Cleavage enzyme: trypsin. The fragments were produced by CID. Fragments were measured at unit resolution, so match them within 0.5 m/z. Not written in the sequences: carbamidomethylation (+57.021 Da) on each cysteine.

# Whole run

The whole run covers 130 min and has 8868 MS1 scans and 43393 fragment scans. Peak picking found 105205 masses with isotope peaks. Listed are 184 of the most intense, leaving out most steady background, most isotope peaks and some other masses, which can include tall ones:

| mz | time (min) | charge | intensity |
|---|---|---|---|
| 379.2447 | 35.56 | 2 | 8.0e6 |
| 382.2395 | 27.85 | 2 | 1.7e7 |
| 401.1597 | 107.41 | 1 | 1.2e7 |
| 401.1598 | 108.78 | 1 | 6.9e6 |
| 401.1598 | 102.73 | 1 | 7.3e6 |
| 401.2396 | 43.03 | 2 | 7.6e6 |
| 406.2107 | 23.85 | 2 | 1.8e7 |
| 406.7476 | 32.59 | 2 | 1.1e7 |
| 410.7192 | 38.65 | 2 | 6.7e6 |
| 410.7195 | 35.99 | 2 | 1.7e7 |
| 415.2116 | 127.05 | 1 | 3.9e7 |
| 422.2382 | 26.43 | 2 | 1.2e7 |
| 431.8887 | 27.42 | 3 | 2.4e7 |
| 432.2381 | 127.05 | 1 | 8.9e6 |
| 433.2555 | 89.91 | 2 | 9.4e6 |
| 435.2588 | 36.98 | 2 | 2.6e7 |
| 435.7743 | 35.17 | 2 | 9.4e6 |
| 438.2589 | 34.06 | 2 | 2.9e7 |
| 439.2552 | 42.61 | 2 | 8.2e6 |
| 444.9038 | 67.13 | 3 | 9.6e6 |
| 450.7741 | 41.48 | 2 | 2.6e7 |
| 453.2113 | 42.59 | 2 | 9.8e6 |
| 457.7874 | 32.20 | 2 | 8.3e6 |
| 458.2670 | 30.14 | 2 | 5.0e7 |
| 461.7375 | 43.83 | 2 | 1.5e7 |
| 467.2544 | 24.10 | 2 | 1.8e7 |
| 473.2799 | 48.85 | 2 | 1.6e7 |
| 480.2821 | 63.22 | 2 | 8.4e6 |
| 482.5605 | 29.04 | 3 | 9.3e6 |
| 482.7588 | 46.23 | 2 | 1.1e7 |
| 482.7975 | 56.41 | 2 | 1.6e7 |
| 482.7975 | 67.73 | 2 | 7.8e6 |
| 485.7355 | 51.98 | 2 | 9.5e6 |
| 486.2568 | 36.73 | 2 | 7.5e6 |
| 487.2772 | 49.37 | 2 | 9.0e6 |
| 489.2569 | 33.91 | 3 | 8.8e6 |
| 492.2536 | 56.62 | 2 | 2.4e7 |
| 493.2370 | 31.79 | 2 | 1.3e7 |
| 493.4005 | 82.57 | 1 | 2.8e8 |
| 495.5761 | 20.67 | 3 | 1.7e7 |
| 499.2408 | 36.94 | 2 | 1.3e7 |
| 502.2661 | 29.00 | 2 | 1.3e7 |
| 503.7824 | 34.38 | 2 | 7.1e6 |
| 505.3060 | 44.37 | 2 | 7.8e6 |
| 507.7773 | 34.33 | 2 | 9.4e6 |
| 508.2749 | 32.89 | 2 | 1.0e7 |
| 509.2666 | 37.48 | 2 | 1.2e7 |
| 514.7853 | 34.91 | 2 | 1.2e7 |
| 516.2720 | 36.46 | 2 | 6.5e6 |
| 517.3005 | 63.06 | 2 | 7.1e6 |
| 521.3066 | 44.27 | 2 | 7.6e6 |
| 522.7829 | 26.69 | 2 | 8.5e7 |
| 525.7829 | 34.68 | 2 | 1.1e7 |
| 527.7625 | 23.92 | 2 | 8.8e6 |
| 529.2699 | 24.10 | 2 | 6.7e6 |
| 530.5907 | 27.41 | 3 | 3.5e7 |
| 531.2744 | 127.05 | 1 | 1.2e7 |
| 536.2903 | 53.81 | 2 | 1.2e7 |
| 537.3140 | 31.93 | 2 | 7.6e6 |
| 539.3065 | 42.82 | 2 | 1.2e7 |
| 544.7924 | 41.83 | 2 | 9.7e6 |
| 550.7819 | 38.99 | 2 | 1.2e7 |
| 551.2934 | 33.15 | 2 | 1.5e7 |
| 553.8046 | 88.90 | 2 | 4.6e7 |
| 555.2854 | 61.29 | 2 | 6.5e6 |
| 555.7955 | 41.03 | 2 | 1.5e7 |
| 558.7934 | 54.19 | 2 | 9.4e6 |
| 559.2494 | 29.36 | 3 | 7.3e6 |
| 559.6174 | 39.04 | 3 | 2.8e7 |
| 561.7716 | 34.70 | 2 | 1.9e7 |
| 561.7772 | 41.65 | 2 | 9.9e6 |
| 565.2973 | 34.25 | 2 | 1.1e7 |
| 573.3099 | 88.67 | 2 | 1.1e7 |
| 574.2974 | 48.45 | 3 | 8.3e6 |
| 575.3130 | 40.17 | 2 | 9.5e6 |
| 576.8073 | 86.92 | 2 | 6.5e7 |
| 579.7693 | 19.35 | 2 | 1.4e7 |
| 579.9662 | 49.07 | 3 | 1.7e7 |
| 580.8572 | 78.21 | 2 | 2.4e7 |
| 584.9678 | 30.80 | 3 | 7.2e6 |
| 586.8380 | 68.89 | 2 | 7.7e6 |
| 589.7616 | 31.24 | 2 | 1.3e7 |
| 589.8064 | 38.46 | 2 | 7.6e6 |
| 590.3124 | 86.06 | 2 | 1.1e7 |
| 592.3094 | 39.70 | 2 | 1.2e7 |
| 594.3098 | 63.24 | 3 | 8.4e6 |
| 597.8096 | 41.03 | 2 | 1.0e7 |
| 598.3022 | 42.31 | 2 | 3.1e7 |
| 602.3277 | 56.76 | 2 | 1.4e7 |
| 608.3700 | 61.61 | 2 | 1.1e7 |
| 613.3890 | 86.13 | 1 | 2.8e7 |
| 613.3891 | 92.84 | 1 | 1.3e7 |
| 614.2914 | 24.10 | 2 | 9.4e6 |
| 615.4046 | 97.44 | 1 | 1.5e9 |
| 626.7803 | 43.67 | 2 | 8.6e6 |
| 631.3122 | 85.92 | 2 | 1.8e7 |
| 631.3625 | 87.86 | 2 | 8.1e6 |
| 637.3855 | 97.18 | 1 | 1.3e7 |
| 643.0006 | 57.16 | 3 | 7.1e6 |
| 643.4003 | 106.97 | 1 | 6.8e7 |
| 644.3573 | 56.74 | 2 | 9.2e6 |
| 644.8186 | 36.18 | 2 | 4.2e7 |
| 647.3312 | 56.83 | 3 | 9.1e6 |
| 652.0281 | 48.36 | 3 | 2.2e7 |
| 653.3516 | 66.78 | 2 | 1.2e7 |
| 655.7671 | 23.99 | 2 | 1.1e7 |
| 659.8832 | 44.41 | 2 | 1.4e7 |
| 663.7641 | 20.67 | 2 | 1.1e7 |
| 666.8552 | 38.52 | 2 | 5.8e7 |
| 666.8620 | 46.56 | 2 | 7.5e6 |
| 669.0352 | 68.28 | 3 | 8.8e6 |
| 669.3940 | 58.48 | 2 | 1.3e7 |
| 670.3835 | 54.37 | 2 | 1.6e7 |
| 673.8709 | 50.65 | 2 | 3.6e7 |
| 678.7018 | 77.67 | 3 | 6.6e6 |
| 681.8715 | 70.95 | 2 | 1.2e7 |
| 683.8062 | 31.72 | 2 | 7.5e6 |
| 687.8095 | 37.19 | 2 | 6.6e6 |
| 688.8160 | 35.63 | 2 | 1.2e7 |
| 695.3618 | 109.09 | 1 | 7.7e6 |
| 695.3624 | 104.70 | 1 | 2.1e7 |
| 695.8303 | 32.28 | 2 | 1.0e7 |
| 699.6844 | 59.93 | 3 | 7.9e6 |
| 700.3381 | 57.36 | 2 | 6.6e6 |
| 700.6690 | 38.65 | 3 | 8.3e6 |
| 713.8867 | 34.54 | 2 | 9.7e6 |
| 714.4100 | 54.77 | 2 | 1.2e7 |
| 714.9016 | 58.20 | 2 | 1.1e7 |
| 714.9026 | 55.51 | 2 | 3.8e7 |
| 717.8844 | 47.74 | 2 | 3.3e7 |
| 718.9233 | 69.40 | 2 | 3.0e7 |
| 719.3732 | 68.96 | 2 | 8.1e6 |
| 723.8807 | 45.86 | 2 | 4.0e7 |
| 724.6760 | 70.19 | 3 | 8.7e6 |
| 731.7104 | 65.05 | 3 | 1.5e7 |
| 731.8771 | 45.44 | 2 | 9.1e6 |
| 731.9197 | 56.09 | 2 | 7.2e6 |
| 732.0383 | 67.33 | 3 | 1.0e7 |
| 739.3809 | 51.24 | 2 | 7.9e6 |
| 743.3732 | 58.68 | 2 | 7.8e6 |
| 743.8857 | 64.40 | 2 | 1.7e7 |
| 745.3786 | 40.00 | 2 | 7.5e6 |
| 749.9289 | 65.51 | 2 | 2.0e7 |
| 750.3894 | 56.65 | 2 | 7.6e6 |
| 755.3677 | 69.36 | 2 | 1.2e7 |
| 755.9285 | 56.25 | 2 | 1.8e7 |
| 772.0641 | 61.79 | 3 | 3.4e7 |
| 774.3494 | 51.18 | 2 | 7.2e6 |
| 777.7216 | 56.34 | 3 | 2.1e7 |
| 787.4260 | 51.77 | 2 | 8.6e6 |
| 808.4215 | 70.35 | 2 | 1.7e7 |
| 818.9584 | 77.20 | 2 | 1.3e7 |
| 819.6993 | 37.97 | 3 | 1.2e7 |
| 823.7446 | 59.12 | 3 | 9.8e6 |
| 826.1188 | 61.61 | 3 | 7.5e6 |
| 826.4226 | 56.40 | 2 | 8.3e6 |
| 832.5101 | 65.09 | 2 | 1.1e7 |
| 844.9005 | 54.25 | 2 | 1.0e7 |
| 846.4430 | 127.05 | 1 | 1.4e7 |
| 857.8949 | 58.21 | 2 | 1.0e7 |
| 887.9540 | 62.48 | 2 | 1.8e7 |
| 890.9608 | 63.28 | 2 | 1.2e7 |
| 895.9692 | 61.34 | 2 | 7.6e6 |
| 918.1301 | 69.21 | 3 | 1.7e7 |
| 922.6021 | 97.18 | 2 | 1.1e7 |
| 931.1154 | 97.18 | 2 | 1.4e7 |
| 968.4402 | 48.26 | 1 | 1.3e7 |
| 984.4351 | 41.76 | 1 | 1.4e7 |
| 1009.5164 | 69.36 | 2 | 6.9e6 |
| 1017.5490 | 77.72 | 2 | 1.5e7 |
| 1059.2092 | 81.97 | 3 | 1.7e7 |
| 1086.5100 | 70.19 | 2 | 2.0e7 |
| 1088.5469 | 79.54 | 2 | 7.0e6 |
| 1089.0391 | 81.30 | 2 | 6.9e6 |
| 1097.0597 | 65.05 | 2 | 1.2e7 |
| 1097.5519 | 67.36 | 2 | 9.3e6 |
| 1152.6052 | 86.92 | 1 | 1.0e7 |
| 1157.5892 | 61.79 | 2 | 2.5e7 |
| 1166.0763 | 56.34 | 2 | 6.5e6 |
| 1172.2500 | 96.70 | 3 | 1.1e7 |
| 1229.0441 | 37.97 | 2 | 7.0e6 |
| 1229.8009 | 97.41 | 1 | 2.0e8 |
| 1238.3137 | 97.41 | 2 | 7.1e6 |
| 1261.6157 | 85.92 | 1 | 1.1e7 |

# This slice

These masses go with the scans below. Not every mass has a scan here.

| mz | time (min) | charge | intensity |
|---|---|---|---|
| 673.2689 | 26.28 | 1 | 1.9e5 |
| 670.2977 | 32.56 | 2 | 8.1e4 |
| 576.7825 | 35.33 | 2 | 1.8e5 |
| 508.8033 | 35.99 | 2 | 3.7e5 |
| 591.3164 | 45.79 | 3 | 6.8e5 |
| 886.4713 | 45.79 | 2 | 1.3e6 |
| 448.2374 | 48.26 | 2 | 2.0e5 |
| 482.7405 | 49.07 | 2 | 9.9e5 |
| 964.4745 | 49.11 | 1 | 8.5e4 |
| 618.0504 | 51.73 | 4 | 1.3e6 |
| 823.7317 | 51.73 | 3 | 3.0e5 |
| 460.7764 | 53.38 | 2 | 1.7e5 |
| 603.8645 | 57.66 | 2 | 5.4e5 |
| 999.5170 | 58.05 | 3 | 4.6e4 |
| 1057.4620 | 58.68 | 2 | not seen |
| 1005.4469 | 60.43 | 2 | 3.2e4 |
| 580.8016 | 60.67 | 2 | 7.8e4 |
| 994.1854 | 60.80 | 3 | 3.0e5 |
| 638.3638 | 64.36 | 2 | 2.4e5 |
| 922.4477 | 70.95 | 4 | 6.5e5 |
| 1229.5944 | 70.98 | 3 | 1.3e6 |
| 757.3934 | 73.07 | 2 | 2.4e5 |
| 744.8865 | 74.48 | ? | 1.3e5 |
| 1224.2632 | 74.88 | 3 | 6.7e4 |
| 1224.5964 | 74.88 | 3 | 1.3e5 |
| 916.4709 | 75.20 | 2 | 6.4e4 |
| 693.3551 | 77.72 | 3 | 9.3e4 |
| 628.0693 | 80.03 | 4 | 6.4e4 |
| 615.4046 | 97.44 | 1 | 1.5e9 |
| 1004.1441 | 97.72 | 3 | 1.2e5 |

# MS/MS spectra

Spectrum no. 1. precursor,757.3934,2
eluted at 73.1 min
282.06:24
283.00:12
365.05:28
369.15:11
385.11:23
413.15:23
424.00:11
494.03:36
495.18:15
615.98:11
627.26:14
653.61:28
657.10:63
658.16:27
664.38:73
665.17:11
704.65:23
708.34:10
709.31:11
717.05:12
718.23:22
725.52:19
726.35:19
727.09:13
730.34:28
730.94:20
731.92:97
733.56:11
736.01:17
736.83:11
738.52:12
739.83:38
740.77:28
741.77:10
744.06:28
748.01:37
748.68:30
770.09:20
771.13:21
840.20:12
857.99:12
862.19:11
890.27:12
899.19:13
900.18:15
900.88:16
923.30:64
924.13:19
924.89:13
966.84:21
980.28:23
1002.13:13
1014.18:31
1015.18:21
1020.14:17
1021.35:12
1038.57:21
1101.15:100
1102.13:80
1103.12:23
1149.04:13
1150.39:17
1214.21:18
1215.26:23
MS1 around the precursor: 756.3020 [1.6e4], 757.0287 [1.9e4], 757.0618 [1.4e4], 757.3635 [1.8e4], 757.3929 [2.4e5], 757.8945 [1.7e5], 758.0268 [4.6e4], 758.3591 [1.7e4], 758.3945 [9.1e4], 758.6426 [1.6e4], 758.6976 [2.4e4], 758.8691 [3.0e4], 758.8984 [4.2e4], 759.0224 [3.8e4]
Best match: VSLLSDELYEFAK, probability 0.99
Interpreted peaks: 365.05 [y3], 494.03 [y4], 657.10 [y5], 770.09 [y6], 899.19 [y7], 1014.18 [y8], 1101.15 [y9], 1214.21 [y10], 664.38 [y11 2+], 413.15 [b4], 744.06 [b7], 1020.14 [b9], 282.06 [b3-H2O], 385.11 [a4], 748.01 [precursor-H2O 2+], 495.18 [y4 isotope], 658.16 [y5 isotope], 1015.18 [y8 isotope], 1102.13 [y9 isotope]

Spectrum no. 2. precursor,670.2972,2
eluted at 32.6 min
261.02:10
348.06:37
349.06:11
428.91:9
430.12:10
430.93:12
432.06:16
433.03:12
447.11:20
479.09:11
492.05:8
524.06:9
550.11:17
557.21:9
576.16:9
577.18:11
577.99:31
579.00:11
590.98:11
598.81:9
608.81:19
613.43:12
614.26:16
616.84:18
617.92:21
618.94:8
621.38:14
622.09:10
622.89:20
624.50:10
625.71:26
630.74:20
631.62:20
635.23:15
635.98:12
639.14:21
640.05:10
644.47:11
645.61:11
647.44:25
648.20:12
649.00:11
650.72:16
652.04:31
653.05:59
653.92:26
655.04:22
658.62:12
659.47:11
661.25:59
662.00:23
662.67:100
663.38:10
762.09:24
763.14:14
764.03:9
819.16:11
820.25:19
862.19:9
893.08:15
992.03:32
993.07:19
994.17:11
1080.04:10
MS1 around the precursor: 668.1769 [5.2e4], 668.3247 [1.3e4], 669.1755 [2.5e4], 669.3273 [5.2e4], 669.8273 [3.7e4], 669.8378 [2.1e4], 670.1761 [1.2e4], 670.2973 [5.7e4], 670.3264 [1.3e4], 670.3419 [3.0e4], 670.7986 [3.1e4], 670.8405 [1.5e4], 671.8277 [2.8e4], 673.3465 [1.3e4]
Best match: (+42.01)-AM(+15.99)AM(+15.99)VGEEVSNK, probability 0.99
Interpreted peaks: 348.06 [y3], 447.11 [y4], 576.16 [y5], 762.09 [y7], 479.09 [b4], 577.99 [b5], 635.23 [b6], 893.08 [b8], 992.03 [b9], 550.11 [a5], 261.02 [y2 or b2], 661.25 [precursor-H2O 2+], 579.00 [b5 isotope], 763.14 [y7 isotope], 993.07 [b9 isotope]

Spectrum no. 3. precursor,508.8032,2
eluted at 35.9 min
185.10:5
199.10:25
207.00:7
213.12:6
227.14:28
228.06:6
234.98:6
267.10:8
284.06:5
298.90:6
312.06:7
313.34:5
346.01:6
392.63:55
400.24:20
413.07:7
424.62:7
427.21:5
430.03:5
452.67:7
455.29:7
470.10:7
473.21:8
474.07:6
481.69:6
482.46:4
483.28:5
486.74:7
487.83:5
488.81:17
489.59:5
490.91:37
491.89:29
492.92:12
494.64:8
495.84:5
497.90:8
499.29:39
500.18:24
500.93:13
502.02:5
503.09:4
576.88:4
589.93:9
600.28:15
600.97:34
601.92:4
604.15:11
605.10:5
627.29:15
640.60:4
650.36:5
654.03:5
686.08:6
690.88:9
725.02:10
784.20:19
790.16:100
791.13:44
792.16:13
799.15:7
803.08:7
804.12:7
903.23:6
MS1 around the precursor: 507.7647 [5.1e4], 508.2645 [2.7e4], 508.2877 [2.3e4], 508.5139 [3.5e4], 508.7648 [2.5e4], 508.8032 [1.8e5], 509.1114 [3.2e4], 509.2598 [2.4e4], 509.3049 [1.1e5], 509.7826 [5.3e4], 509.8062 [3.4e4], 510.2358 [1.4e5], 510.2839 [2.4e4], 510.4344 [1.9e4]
Best match: LLGELKTDK, probability 0.55
Interpreted peaks: 490.91 [y4], 604.15 [y5], 790.16 [y7], 903.23 [y8], 227.14 [b2], 284.06 [b3], 413.07 [b4], 346.01 [y3-NH3], 199.10 [a2], 605.10 [y5 isotope], 791.13 [y7 isotope]

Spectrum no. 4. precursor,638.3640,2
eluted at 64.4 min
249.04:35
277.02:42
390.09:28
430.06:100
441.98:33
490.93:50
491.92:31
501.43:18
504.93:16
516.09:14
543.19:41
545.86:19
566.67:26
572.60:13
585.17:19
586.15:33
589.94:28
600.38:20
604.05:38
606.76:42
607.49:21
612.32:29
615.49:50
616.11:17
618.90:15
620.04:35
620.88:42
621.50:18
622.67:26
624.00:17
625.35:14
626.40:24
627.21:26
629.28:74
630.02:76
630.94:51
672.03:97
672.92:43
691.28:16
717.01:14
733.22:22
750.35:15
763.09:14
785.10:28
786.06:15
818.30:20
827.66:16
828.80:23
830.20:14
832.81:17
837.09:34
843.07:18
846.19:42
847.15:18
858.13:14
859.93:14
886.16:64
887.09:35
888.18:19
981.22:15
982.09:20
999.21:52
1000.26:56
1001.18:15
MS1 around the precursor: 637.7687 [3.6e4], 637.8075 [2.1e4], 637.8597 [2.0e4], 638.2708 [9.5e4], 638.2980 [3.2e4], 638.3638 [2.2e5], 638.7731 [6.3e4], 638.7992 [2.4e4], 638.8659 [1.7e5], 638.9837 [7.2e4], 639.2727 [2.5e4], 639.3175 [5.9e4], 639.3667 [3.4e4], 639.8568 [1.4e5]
Best match: IYLTIELPDAK, probability 0.50; IYITIELPDAK, probability 0.50
Leucine and isoleucine cannot be told apart here.
Interpreted peaks for the first candidate: 430.06 [y4], 543.19 [y5], 672.03 [y6], 785.10 [y7], 886.16 [y8], 999.21 [y9], 277.02 [b2], 390.09 [b3], 490.93 [b4], 604.05 [b5], 733.22 [b6], 846.19 [b7], 249.04 [a2], 629.28 [precursor-H2O 2+], 672.92 [y6 isotope], 786.06 [y7 isotope], 847.15 [b7 isotope], 887.09 [y8 isotope]

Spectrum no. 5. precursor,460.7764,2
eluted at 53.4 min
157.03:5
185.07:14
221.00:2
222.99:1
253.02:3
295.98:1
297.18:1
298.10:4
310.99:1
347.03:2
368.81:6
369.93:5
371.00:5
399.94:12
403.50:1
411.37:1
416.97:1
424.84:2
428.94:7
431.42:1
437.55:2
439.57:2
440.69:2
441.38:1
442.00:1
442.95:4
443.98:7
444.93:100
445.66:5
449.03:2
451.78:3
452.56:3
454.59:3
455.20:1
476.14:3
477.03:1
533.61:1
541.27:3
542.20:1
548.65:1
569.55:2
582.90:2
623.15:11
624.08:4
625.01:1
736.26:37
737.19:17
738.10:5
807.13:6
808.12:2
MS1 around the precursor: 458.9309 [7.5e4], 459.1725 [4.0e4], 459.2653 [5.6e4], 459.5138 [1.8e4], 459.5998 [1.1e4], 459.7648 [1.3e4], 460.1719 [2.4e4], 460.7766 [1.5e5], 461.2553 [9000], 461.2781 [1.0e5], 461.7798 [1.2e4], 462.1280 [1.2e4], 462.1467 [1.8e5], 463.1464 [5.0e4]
Best match: IALFESIK, probability 0.98
Interpreted peaks: 476.14 [y4], 623.15 [y5], 736.26 [y6], 368.81 [y6 2+], 185.07 [b2], 298.10 [b3], 444.93 [b4], 157.03 [a2], 451.78 [precursor-H2O 2+], 477.03 [y4 isotope], 624.08 [y5 isotope], 737.19 [y6 isotope]

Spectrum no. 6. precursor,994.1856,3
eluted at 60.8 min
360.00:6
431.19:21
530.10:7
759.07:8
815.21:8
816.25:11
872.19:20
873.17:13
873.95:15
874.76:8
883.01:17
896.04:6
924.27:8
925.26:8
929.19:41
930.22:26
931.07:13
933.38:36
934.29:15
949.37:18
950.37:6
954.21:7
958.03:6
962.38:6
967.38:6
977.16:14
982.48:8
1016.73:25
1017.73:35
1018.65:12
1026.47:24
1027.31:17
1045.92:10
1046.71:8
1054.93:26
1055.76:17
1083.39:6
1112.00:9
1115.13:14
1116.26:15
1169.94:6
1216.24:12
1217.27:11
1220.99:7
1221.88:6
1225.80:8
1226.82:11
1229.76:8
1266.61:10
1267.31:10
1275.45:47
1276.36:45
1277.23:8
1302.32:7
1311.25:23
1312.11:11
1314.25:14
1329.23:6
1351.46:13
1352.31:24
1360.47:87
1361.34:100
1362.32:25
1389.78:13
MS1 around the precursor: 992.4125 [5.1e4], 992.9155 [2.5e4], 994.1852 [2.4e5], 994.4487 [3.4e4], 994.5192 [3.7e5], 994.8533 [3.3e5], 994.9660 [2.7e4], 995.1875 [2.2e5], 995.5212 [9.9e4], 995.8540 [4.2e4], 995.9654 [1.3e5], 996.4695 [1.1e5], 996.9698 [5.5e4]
Best match: THVLAPSATAPGATTSTSLTWGGGDLVAVGGK, probability 0.99
Interpreted peaks: 360.00 [y4], 431.19 [y5], 530.10 [y6], 815.21 [y9], 872.19 [y10], 929.19 [y11], 1115.13 [y12], 1216.24 [y13], 1016.73 [y22 2+], 1229.76 [y27 2+], 949.37 [b10], 883.01 [b19 2+], 933.38 [b20 2+], 1026.47 [b21 2+], 1054.93 [b22 2+], 1083.39 [b23 2+], 1112.00 [b24 2+], 1169.94 [b25 2+], 1225.80 [b26 2+], 1311.25 [b28 2+], 1360.47 [b29 2+], 1220.99 [y27-H2O 2+], 873.95 [b19-H2O 2+], 924.27 [b20-H2O 2+], 1045.92 [b22-H2O 2+], 1266.61 [b27-H2O 2+], 1351.46 [b29-H2O 2+], 1275.45 [b14 or b27 2+], 873.17 [y10 isotope], 930.22 [y11 isotope], 950.37 [b10 isotope], 1217.27 [y13 isotope]

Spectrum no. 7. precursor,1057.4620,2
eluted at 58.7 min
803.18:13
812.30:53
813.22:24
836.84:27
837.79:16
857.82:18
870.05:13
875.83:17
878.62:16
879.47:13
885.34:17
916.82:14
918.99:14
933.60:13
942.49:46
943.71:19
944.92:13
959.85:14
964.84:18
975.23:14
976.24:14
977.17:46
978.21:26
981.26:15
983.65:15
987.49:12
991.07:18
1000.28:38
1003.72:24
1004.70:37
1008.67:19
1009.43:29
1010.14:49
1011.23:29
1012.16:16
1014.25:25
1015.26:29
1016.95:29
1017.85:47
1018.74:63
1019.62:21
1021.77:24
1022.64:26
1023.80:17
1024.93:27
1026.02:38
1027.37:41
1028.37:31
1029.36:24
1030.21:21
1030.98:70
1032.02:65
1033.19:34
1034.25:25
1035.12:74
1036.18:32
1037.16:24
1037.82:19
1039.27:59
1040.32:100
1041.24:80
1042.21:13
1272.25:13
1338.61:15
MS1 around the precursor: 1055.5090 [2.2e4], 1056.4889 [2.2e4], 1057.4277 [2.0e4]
Best match: DDDRDDEAEYSPFLGIEK, probability 0.60
Interpreted peaks: 942.49 [y16 2+], 1000.28 [y17 2+]

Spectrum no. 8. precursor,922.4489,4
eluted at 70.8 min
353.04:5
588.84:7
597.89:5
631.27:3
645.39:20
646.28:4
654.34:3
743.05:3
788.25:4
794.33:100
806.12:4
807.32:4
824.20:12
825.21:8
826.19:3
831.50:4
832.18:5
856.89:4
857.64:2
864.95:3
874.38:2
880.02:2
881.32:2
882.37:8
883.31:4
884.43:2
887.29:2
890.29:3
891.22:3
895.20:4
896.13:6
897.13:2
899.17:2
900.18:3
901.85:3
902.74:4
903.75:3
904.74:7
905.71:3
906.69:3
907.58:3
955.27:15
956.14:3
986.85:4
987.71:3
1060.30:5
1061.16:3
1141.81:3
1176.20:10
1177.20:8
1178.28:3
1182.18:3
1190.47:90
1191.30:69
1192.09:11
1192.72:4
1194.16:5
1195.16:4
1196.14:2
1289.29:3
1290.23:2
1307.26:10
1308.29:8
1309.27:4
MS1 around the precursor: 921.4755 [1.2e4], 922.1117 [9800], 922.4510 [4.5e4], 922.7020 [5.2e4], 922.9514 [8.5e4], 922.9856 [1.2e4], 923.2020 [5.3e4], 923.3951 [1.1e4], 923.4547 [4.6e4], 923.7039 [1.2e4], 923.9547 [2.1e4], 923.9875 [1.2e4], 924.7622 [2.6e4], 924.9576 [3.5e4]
Best match: APIGVGDTIPDGTLPYFDENDQM(+15.99)QNVSIHSLAAGK, probability 0.90
Interpreted peaks: 1060.30 [y19 2+], 1141.81 [y20 2+], 1190.47 [y21 2+], 794.33 [y21 3+], 955.27 [y26 3+], 824.20 [b9], 1307.26 [b14], 806.12 [b9-H2O], 1176.20 [b13-H2O], 825.21 [b9 isotope], 1177.20 [b13-H2O isotope], 1308.29 [b14 isotope]

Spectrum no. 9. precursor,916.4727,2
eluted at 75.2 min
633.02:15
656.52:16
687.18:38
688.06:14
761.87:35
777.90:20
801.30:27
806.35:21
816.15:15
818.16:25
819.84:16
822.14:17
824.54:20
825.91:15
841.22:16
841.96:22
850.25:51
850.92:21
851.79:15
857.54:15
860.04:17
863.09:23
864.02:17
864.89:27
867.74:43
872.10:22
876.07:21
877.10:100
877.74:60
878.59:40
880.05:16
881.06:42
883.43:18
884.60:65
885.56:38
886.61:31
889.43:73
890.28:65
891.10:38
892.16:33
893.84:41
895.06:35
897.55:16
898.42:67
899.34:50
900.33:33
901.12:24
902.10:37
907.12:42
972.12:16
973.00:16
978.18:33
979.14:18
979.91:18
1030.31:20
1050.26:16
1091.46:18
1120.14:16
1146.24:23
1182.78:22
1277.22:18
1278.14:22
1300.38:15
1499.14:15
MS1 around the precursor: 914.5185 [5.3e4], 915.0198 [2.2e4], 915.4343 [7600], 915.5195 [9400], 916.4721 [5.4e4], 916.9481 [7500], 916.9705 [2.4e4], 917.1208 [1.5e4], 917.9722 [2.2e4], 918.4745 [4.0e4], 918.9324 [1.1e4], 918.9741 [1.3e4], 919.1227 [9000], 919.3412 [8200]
Best match: unidentified

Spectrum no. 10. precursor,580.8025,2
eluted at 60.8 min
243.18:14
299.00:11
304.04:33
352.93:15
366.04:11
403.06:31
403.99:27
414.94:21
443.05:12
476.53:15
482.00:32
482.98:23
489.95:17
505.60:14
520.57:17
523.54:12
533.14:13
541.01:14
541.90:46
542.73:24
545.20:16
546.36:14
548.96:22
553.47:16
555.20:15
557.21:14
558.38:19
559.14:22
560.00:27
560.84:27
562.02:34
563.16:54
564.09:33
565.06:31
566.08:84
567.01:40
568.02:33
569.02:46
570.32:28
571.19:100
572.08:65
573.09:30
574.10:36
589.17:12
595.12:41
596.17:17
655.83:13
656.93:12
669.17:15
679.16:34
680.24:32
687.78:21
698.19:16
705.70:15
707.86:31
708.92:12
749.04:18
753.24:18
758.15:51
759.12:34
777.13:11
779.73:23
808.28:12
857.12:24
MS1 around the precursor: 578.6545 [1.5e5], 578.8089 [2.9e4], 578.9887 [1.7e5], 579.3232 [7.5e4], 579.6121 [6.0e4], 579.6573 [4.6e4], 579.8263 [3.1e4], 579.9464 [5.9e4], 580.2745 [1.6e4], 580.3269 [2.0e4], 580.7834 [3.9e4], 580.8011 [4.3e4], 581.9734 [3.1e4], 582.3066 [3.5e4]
Best match: (-17.03)-QQLELYVER, probability 0.95
Interpreted peaks: 304.04 [y2], 403.06 [y3], 566.08 [y4], 679.16 [y5], 808.28 [y6], 352.93 [b3], 482.00 [b4], 595.12 [b5], 758.15 [b6], 567.01 [y4 isotope], 596.17 [b5 isotope]

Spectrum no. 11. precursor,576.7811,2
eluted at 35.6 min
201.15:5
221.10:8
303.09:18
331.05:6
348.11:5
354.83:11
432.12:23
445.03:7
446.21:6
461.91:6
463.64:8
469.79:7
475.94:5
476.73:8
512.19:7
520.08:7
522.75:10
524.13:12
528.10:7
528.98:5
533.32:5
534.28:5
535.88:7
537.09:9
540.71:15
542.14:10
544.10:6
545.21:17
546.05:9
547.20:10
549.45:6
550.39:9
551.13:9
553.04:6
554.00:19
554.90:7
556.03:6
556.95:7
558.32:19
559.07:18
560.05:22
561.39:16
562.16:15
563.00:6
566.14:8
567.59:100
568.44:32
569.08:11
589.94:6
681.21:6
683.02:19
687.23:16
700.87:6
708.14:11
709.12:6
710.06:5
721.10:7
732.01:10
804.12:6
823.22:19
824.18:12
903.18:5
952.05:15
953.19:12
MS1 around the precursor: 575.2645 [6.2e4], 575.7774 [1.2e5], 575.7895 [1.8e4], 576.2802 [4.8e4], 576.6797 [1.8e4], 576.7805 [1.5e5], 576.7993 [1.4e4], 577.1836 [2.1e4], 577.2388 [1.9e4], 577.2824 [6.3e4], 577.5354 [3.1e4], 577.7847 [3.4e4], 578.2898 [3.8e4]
Best match: LSEDYLEQR, probability 0.99
Interpreted peaks: 303.09 [y2], 432.12 [y3], 545.21 [y4], 708.14 [y5], 354.83 [y5 2+], 823.22 [y6], 476.73 [y7 2+], 520.08 [y8 2+], 201.15 [b2], 445.03 [b4], 721.10 [b6], 528.10 [y4-NH3], 567.59 [precursor-H2O 2+], 709.12 [y5 isotope], 824.18 [y6 isotope]

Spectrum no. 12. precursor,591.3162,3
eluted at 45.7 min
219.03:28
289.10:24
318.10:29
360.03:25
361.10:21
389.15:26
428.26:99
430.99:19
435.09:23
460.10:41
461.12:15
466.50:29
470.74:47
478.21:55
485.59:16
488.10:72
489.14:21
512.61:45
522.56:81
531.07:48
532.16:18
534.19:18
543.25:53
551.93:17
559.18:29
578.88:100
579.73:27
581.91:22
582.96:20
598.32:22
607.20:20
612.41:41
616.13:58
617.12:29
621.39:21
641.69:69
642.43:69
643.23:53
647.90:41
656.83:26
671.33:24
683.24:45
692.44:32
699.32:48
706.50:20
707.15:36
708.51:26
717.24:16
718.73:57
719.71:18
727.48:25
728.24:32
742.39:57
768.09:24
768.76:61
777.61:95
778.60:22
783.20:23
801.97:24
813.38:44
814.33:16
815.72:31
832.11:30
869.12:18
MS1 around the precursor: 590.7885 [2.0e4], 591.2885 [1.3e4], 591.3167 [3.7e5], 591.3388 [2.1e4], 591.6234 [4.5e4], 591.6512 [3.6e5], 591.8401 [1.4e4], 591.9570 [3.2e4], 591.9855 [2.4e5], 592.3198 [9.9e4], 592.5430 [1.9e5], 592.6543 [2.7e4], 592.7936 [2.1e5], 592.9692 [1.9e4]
Best match: FAVAAAPVAAADTGAGAAAAK, probability 0.99
Interpreted peaks: 289.10 [y3], 360.03 [y4], 430.99 [y5], 488.10 [y6], 559.18 [y7], 616.13 [y8], 717.24 [y9], 832.11 [y10], 621.39 [y15 2+], 656.83 [y16 2+], 692.44 [y17 2+], 728.24 [y18 2+], 219.03 [b2], 318.10 [b3], 389.15 [b4], 460.10 [b5], 531.07 [b6], 435.09 [b10 2+], 470.74 [b11 2+], 578.88 [b13 2+], 607.20 [b14 2+], 671.33 [b16 2+], 707.15 [b17 2+], 742.39 [b18 2+], 598.32 [b14-H2O 2+ or y8-H2O], 777.61 [y19 2+ or b19 2+], 813.38 [b20 2+ or y20 2+], 461.12 [b5 isotope], 489.14 [y6 isotope], 532.16 [b6 isotope], 617.12 [y8 isotope]

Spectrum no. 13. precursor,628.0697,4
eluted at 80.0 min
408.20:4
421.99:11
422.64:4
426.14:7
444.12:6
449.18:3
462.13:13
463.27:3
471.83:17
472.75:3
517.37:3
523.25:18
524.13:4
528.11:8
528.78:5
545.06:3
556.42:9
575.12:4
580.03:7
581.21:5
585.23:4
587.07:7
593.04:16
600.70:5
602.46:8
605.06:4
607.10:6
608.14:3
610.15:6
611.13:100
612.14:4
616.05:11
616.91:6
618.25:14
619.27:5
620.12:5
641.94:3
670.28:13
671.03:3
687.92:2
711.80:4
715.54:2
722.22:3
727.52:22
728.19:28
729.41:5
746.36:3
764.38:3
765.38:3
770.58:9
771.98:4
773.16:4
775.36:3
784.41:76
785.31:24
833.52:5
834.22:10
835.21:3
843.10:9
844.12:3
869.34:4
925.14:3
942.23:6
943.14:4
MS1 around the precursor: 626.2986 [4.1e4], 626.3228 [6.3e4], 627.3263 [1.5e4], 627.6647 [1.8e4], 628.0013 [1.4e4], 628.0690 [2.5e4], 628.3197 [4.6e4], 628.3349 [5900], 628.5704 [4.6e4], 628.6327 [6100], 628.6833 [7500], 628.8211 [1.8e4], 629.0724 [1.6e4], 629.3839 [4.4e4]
Best match: AEATDVANAVLDGSDAILLGAETHR, probability 0.55; AEATDVANAVLDGTDGILLGAETHR, probability 0.30
Different peptides fit this precursor.
Interpreted peaks for the first candidate: 728.19 [y14 2+], 784.41 [y15 2+], 523.25 [y15 3+], 834.22 [y16 2+], 556.42 [y16 3+], 770.58 [y23 3+], 587.07 [b6], 843.10 [b9], 942.23 [b10], 670.28 [y6 or y13 2+], 844.12 [b9 isotope], 943.14 [b10 isotope]

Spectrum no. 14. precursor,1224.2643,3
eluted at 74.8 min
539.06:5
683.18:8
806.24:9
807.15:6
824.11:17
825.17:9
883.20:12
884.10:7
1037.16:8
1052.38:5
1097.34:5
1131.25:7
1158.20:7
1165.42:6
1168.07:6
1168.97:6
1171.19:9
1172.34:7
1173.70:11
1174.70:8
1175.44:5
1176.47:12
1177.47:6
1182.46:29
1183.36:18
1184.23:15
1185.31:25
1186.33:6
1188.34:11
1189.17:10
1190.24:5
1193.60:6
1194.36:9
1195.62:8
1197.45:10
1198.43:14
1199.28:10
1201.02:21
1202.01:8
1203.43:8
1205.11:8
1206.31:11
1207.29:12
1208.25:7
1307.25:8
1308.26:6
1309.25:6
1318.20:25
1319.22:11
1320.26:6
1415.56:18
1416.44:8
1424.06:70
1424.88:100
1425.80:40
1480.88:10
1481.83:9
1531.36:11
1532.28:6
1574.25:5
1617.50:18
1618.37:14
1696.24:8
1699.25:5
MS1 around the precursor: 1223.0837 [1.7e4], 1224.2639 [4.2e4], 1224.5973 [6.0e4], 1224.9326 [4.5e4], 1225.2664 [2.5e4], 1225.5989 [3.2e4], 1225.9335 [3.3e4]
Best match: APIGVGDTIPDGTLPYFDENDQMQNVSIHSLAAGK, probability 0.90
Interpreted peaks: 1052.38 [y19 2+], 1182.46 [y21 2+], 1318.20 [y24 2+], 1424.06 [y26 2+], 1480.88 [y27 2+], 1531.36 [y28 2+], 1617.50 [y30 2+], 1201.02 [y34 3+], 1194.36 [b13], 1037.16 [b20 2+], 1173.70 [y21-H2O 2+], 1309.25 [y24-H2O 2+], 1176.47 [b13-H2O], 1177.47 [b13-H2O isotope]

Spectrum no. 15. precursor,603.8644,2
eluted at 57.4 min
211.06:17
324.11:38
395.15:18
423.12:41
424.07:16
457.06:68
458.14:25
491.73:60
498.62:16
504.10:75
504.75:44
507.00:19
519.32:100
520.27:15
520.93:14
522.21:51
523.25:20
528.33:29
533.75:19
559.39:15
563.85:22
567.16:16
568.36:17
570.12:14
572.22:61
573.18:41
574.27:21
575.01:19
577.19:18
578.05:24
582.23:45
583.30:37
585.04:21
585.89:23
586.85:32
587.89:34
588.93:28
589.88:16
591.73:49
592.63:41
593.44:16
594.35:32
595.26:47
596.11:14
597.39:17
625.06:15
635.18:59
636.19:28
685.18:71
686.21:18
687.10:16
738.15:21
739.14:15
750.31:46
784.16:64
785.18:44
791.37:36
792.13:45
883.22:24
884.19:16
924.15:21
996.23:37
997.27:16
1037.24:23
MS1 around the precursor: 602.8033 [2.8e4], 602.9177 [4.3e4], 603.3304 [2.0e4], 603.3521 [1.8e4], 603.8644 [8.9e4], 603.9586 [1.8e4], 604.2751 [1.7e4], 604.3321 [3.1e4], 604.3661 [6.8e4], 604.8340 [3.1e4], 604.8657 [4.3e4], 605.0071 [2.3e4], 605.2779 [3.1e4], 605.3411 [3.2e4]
Best match: PILVVLDPQGR, probability 0.99
Interpreted peaks: 457.06 [y4], 572.22 [y5], 685.18 [y6], 784.16 [y7], 883.22 [y8], 996.23 [y9], 498.62 [y9 2+], 211.06 [b2], 324.11 [b3], 423.12 [b4], 522.21 [b5], 635.18 [b6], 750.31 [b7], 395.15 [a4], 458.14 [y4 isotope], 523.25 [b5 isotope], 636.19 [b6 isotope], 686.21 [y6 isotope], 884.19 [y8 isotope], 997.27 [y9 isotope]

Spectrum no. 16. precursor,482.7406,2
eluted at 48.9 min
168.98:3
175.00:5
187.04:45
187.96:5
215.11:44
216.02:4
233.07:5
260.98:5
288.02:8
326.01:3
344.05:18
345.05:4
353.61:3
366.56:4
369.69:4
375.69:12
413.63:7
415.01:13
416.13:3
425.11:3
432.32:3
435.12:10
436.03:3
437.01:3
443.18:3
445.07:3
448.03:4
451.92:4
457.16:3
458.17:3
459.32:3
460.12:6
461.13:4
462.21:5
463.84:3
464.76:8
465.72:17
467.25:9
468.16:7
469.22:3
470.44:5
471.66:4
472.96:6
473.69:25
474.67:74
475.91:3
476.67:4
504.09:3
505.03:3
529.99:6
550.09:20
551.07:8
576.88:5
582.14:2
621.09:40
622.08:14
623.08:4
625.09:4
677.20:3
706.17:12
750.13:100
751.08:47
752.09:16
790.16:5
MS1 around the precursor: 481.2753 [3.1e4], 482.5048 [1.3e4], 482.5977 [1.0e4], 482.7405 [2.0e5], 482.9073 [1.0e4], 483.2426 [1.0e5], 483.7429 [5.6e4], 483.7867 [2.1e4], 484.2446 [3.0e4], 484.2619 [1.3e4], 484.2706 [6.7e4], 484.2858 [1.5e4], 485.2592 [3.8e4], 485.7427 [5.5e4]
Best match: DVEADFLR, probability 0.99
Interpreted peaks: 175.00 [y1], 288.02 [y2], 435.12 [y3], 550.09 [y4], 621.09 [y5], 750.13 [y6], 375.69 [y6 2+], 215.11 [b2], 344.05 [b3], 415.01 [b4], 529.99 [b5], 677.20 [b6], 790.16 [b7], 326.01 [b3-H2O], 187.04 [a2], 473.69 [precursor-H2O 2+], 474.67 [precursor-NH3 2+], 416.13 [b4 isotope], 436.03 [y3 isotope], 551.07 [y4 isotope], 622.08 [y5 isotope], 751.08 [y6 isotope]

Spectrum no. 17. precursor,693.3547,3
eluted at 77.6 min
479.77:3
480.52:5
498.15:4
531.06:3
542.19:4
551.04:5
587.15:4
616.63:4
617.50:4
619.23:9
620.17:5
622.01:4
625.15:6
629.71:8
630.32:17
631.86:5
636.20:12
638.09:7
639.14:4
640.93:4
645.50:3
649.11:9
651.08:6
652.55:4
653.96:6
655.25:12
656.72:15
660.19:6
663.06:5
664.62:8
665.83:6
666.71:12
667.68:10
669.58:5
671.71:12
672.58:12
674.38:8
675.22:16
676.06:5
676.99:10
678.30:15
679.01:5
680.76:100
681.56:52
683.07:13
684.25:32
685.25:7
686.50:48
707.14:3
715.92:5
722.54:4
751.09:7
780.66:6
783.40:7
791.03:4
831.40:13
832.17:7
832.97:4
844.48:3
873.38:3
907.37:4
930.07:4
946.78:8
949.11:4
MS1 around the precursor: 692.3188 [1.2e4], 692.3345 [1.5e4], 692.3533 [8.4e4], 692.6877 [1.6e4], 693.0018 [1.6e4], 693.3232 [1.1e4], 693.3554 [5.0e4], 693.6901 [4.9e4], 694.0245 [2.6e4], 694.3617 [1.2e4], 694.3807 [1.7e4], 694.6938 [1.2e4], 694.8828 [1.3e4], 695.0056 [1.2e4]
Best match: unidentified

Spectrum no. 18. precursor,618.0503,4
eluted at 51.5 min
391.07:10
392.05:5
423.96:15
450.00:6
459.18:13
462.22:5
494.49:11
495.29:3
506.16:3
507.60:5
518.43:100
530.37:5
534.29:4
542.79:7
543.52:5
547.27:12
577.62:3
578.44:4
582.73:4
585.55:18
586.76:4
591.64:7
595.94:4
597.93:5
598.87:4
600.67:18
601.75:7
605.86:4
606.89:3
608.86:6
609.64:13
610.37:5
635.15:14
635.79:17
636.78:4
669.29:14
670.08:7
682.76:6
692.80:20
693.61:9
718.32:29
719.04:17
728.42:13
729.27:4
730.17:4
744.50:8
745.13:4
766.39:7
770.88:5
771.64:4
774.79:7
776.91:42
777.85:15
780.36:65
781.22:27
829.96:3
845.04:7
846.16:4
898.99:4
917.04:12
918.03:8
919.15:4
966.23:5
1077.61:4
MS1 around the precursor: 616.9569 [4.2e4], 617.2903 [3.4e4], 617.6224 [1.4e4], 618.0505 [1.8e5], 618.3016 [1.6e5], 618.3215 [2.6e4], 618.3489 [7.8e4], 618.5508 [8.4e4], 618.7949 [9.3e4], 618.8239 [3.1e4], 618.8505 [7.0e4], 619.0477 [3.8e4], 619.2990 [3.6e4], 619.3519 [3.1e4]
Best match: DGDEHEFSPADPITEVTLKPGSK, probability 0.99
Interpreted peaks: 635.79 [y12 2+], 423.96 [y12 3+], 692.80 [y13 2+], 776.91 [y15 2+], 518.43 [y15 3+], 459.18 [b8 2+], 600.67 [b11 2+], 728.42 [y14 2+ or y20 3+]

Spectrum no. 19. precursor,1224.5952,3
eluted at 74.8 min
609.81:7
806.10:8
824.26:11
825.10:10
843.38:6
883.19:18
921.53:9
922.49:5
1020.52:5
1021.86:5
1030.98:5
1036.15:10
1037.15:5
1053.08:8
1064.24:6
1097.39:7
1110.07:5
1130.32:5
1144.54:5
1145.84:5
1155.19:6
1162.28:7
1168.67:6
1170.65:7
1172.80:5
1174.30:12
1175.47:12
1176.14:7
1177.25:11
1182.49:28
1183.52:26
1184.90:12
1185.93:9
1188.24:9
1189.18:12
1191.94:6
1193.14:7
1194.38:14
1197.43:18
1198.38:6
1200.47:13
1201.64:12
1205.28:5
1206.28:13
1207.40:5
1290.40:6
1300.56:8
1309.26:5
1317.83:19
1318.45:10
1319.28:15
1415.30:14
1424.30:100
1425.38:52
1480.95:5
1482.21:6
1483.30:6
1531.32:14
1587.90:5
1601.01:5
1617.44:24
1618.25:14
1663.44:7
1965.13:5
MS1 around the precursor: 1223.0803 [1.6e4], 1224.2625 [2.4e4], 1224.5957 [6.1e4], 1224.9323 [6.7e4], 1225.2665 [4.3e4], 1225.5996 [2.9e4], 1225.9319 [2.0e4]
Best match: APIGVGDTIPDGTLPYFDENDQMQNVSIHSLAAGK as its M+1 isotope, probability 0.90
Interpreted peaks: 883.19 [y9], 1182.49 [y21 2+], 1317.83 [y24 2+], 1424.30 [y26 2+], 1531.32 [y28 2+], 1617.44 [y30 2+], 1200.47 [y34 3+], 824.26 [b9], 1036.15 [b11], 1194.38 [b13], 806.10 [b9-H2O], 921.53 [y17 2+ or b10], 1037.15 [b11 isotope]

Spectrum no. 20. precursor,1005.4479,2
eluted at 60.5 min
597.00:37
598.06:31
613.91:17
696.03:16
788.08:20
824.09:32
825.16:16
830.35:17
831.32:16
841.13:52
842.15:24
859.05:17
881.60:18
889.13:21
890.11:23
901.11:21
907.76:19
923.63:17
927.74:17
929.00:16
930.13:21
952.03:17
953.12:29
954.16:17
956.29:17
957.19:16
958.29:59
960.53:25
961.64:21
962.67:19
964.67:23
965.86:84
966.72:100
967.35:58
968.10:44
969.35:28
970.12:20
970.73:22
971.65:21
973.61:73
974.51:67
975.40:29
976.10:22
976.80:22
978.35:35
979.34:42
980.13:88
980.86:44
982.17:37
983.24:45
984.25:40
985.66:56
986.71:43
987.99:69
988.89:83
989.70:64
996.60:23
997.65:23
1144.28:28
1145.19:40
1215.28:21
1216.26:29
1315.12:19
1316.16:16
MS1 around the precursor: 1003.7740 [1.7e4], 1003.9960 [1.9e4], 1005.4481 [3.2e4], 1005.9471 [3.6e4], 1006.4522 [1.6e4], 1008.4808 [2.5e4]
Best match: M(+15.99)EDSGCVAGDYLVYVSTK, probability 0.90
Interpreted peaks: 696.03 [b6], 996.60 [precursor-H2O 2+]

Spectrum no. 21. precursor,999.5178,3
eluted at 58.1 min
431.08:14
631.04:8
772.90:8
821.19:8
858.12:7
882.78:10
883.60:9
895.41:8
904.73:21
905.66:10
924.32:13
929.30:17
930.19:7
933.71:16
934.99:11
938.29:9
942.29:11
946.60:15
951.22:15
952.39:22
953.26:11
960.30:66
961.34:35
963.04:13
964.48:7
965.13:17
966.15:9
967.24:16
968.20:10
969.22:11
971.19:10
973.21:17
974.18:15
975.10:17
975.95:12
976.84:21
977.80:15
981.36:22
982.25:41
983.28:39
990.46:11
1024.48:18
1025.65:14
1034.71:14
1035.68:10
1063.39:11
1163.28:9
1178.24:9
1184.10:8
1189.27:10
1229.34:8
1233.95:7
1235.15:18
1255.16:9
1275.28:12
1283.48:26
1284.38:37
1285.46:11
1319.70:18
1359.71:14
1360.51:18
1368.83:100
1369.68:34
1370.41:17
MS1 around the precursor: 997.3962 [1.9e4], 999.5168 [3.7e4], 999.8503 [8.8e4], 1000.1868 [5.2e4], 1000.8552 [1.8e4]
Best match: THVLAPSATAPGATTSTSLTW(+15.99)GGGDLVAVGGK, probability 0.35
Interpreted peaks: 431.08 [y5], 1024.48 [y22 2+], 933.71 [b20 2+], 1034.71 [b21 2+], 1063.39 [b22 2+], 1233.95 [b26 2+], 1368.83 [b29 2+], 1229.34 [y27-H2O 2+], 1359.71 [b29-H2O 2+ or b15-NH3]

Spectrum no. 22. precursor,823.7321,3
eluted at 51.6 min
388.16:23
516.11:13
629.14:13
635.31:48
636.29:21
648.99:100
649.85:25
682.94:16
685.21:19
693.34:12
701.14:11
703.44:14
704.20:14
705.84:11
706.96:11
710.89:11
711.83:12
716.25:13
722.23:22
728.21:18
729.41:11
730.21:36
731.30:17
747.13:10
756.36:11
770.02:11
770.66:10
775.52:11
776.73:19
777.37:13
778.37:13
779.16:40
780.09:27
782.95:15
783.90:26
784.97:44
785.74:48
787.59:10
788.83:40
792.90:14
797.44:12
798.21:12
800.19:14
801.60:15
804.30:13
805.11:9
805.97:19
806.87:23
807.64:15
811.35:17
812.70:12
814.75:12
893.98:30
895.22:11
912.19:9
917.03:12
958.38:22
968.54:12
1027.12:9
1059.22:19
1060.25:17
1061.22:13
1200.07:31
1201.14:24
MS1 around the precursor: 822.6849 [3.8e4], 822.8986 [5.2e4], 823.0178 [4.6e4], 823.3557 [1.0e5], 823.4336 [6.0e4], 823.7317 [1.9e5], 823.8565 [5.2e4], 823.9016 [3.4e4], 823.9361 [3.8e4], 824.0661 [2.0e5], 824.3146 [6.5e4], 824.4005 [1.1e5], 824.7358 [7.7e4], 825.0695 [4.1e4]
Best match: DGDEHEFSPADPITEVTLKPGSK, probability 0.99
Interpreted peaks: 388.16 [y4], 516.11 [y5], 629.14 [y6], 730.21 [y7], 1059.22 [y10], 635.31 [y12 2+], 776.73 [y15 2+], 893.98 [y17 2+], 1027.12 [y19 2+], 785.74 [y22 3+], 682.94 [b6], 917.03 [b8], 1200.07 [b11], 648.99 [b12 2+], 705.84 [b13 2+], 756.36 [b14 2+], 728.21 [y14 2+ or y20 3+], 958.38 [y9 or y18 2+], 731.30 [y7 isotope], 1201.14 [b11 isotope]

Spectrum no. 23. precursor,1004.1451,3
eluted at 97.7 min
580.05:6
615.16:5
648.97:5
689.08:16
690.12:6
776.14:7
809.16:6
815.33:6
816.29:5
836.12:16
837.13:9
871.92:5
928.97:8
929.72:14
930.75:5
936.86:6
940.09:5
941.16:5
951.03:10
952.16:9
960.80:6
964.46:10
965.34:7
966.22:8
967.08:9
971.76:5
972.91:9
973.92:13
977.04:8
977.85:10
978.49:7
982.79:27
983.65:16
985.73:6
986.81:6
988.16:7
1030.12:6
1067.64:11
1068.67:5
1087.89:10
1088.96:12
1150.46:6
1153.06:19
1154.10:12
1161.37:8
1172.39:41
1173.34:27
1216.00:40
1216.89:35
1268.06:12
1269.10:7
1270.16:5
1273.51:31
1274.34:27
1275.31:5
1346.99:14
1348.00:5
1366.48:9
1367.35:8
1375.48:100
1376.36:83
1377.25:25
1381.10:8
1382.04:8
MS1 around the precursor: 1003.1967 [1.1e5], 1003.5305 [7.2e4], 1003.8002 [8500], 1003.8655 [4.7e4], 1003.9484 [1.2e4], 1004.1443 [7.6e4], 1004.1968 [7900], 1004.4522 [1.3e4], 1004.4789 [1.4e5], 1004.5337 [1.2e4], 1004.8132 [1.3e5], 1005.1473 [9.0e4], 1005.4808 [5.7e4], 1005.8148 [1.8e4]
Best match: LM(+15.99)GFDSPIFNALAHVLDSDDFPSSGVDK, probability 0.99
Interpreted peaks: 689.08 [y7], 836.12 [y8], 951.03 [y9], 1153.06 [y11], 1268.06 [y12], 809.16 [y15 2+], 936.86 [y18 2+], 1067.64 [y20 2+], 1172.39 [y22 2+], 1216.00 [y23 2+], 1273.51 [y24 2+], 1346.99 [y25 2+], 1375.48 [y26 2+], 580.05 [b5], 815.33 [b15 2+], 929.72 [b17 2+], 972.91 [b18 2+], 1030.12 [b19 2+], 1087.89 [b20 2+], 1161.37 [b21 2+], 648.97 [b6-H2O], 690.12 [y7 isotope], 837.13 [y8 isotope], 1154.10 [y11 isotope], 1269.10 [y12 isotope]

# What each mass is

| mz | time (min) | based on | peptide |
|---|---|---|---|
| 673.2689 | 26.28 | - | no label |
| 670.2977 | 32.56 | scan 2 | (+42.01)-AM(+15.99)AM(+15.99)VGEEVSNK |
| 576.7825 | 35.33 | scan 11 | LSEDYLEQR |
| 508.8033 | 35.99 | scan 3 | LLGELKTDK (uncertain) |
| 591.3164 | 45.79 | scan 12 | FAVAAAPVAAADTGAGAAAAK |
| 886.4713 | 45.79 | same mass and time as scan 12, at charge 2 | FAVAAAPVAAADTGAGAAAAK |
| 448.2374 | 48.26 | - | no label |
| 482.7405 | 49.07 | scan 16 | DVEADFLR |
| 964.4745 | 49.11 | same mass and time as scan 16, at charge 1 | DVEADFLR |
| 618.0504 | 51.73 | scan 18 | DGDEHEFSPADPITEVTLKPGSK |
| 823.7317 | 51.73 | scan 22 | DGDEHEFSPADPITEVTLKPGSK |
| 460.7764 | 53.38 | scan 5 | IALFESIK |
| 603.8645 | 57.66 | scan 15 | PILVVLDPQGR |
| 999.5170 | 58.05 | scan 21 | THVLAPSATAPGATTSTSLTW(+15.99)GGGDLVAVGGK (only a guess) |
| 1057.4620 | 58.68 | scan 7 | DDDRDDEAEYSPFLGIEK (uncertain) |
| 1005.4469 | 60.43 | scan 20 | M(+15.99)EDSGCVAGDYLVYVSTK |
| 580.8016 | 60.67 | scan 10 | (-17.03)-QQLELYVER |
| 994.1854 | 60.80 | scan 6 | THVLAPSATAPGATTSTSLTWGGGDLVAVGGK |
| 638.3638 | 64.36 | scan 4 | IYLTIELPDAK (I or L uncertain) |
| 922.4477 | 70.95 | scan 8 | APIGVGDTIPDGTLPYFDENDQM(+15.99)QNVSIHSLAAGK |
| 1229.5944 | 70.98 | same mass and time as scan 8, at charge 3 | APIGVGDTIPDGTLPYFDENDQM(+15.99)QNVSIHSLAAGK |
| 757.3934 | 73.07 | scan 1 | VSLLSDELYEFAK |
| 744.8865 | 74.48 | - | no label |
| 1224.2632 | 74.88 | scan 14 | APIGVGDTIPDGTLPYFDENDQMQNVSIHSLAAGK |
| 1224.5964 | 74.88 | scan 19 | APIGVGDTIPDGTLPYFDENDQMQNVSIHSLAAGK as its M+1 isotope |
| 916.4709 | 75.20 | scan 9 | no label |
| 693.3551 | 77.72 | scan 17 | no label |
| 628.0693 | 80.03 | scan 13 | AEATDVANAVLDGSDAILLGAETHR (uncertain) |
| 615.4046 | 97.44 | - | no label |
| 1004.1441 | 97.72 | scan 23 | LM(+15.99)GFDSPIFNALAHVLDSDDFPSSGVDK |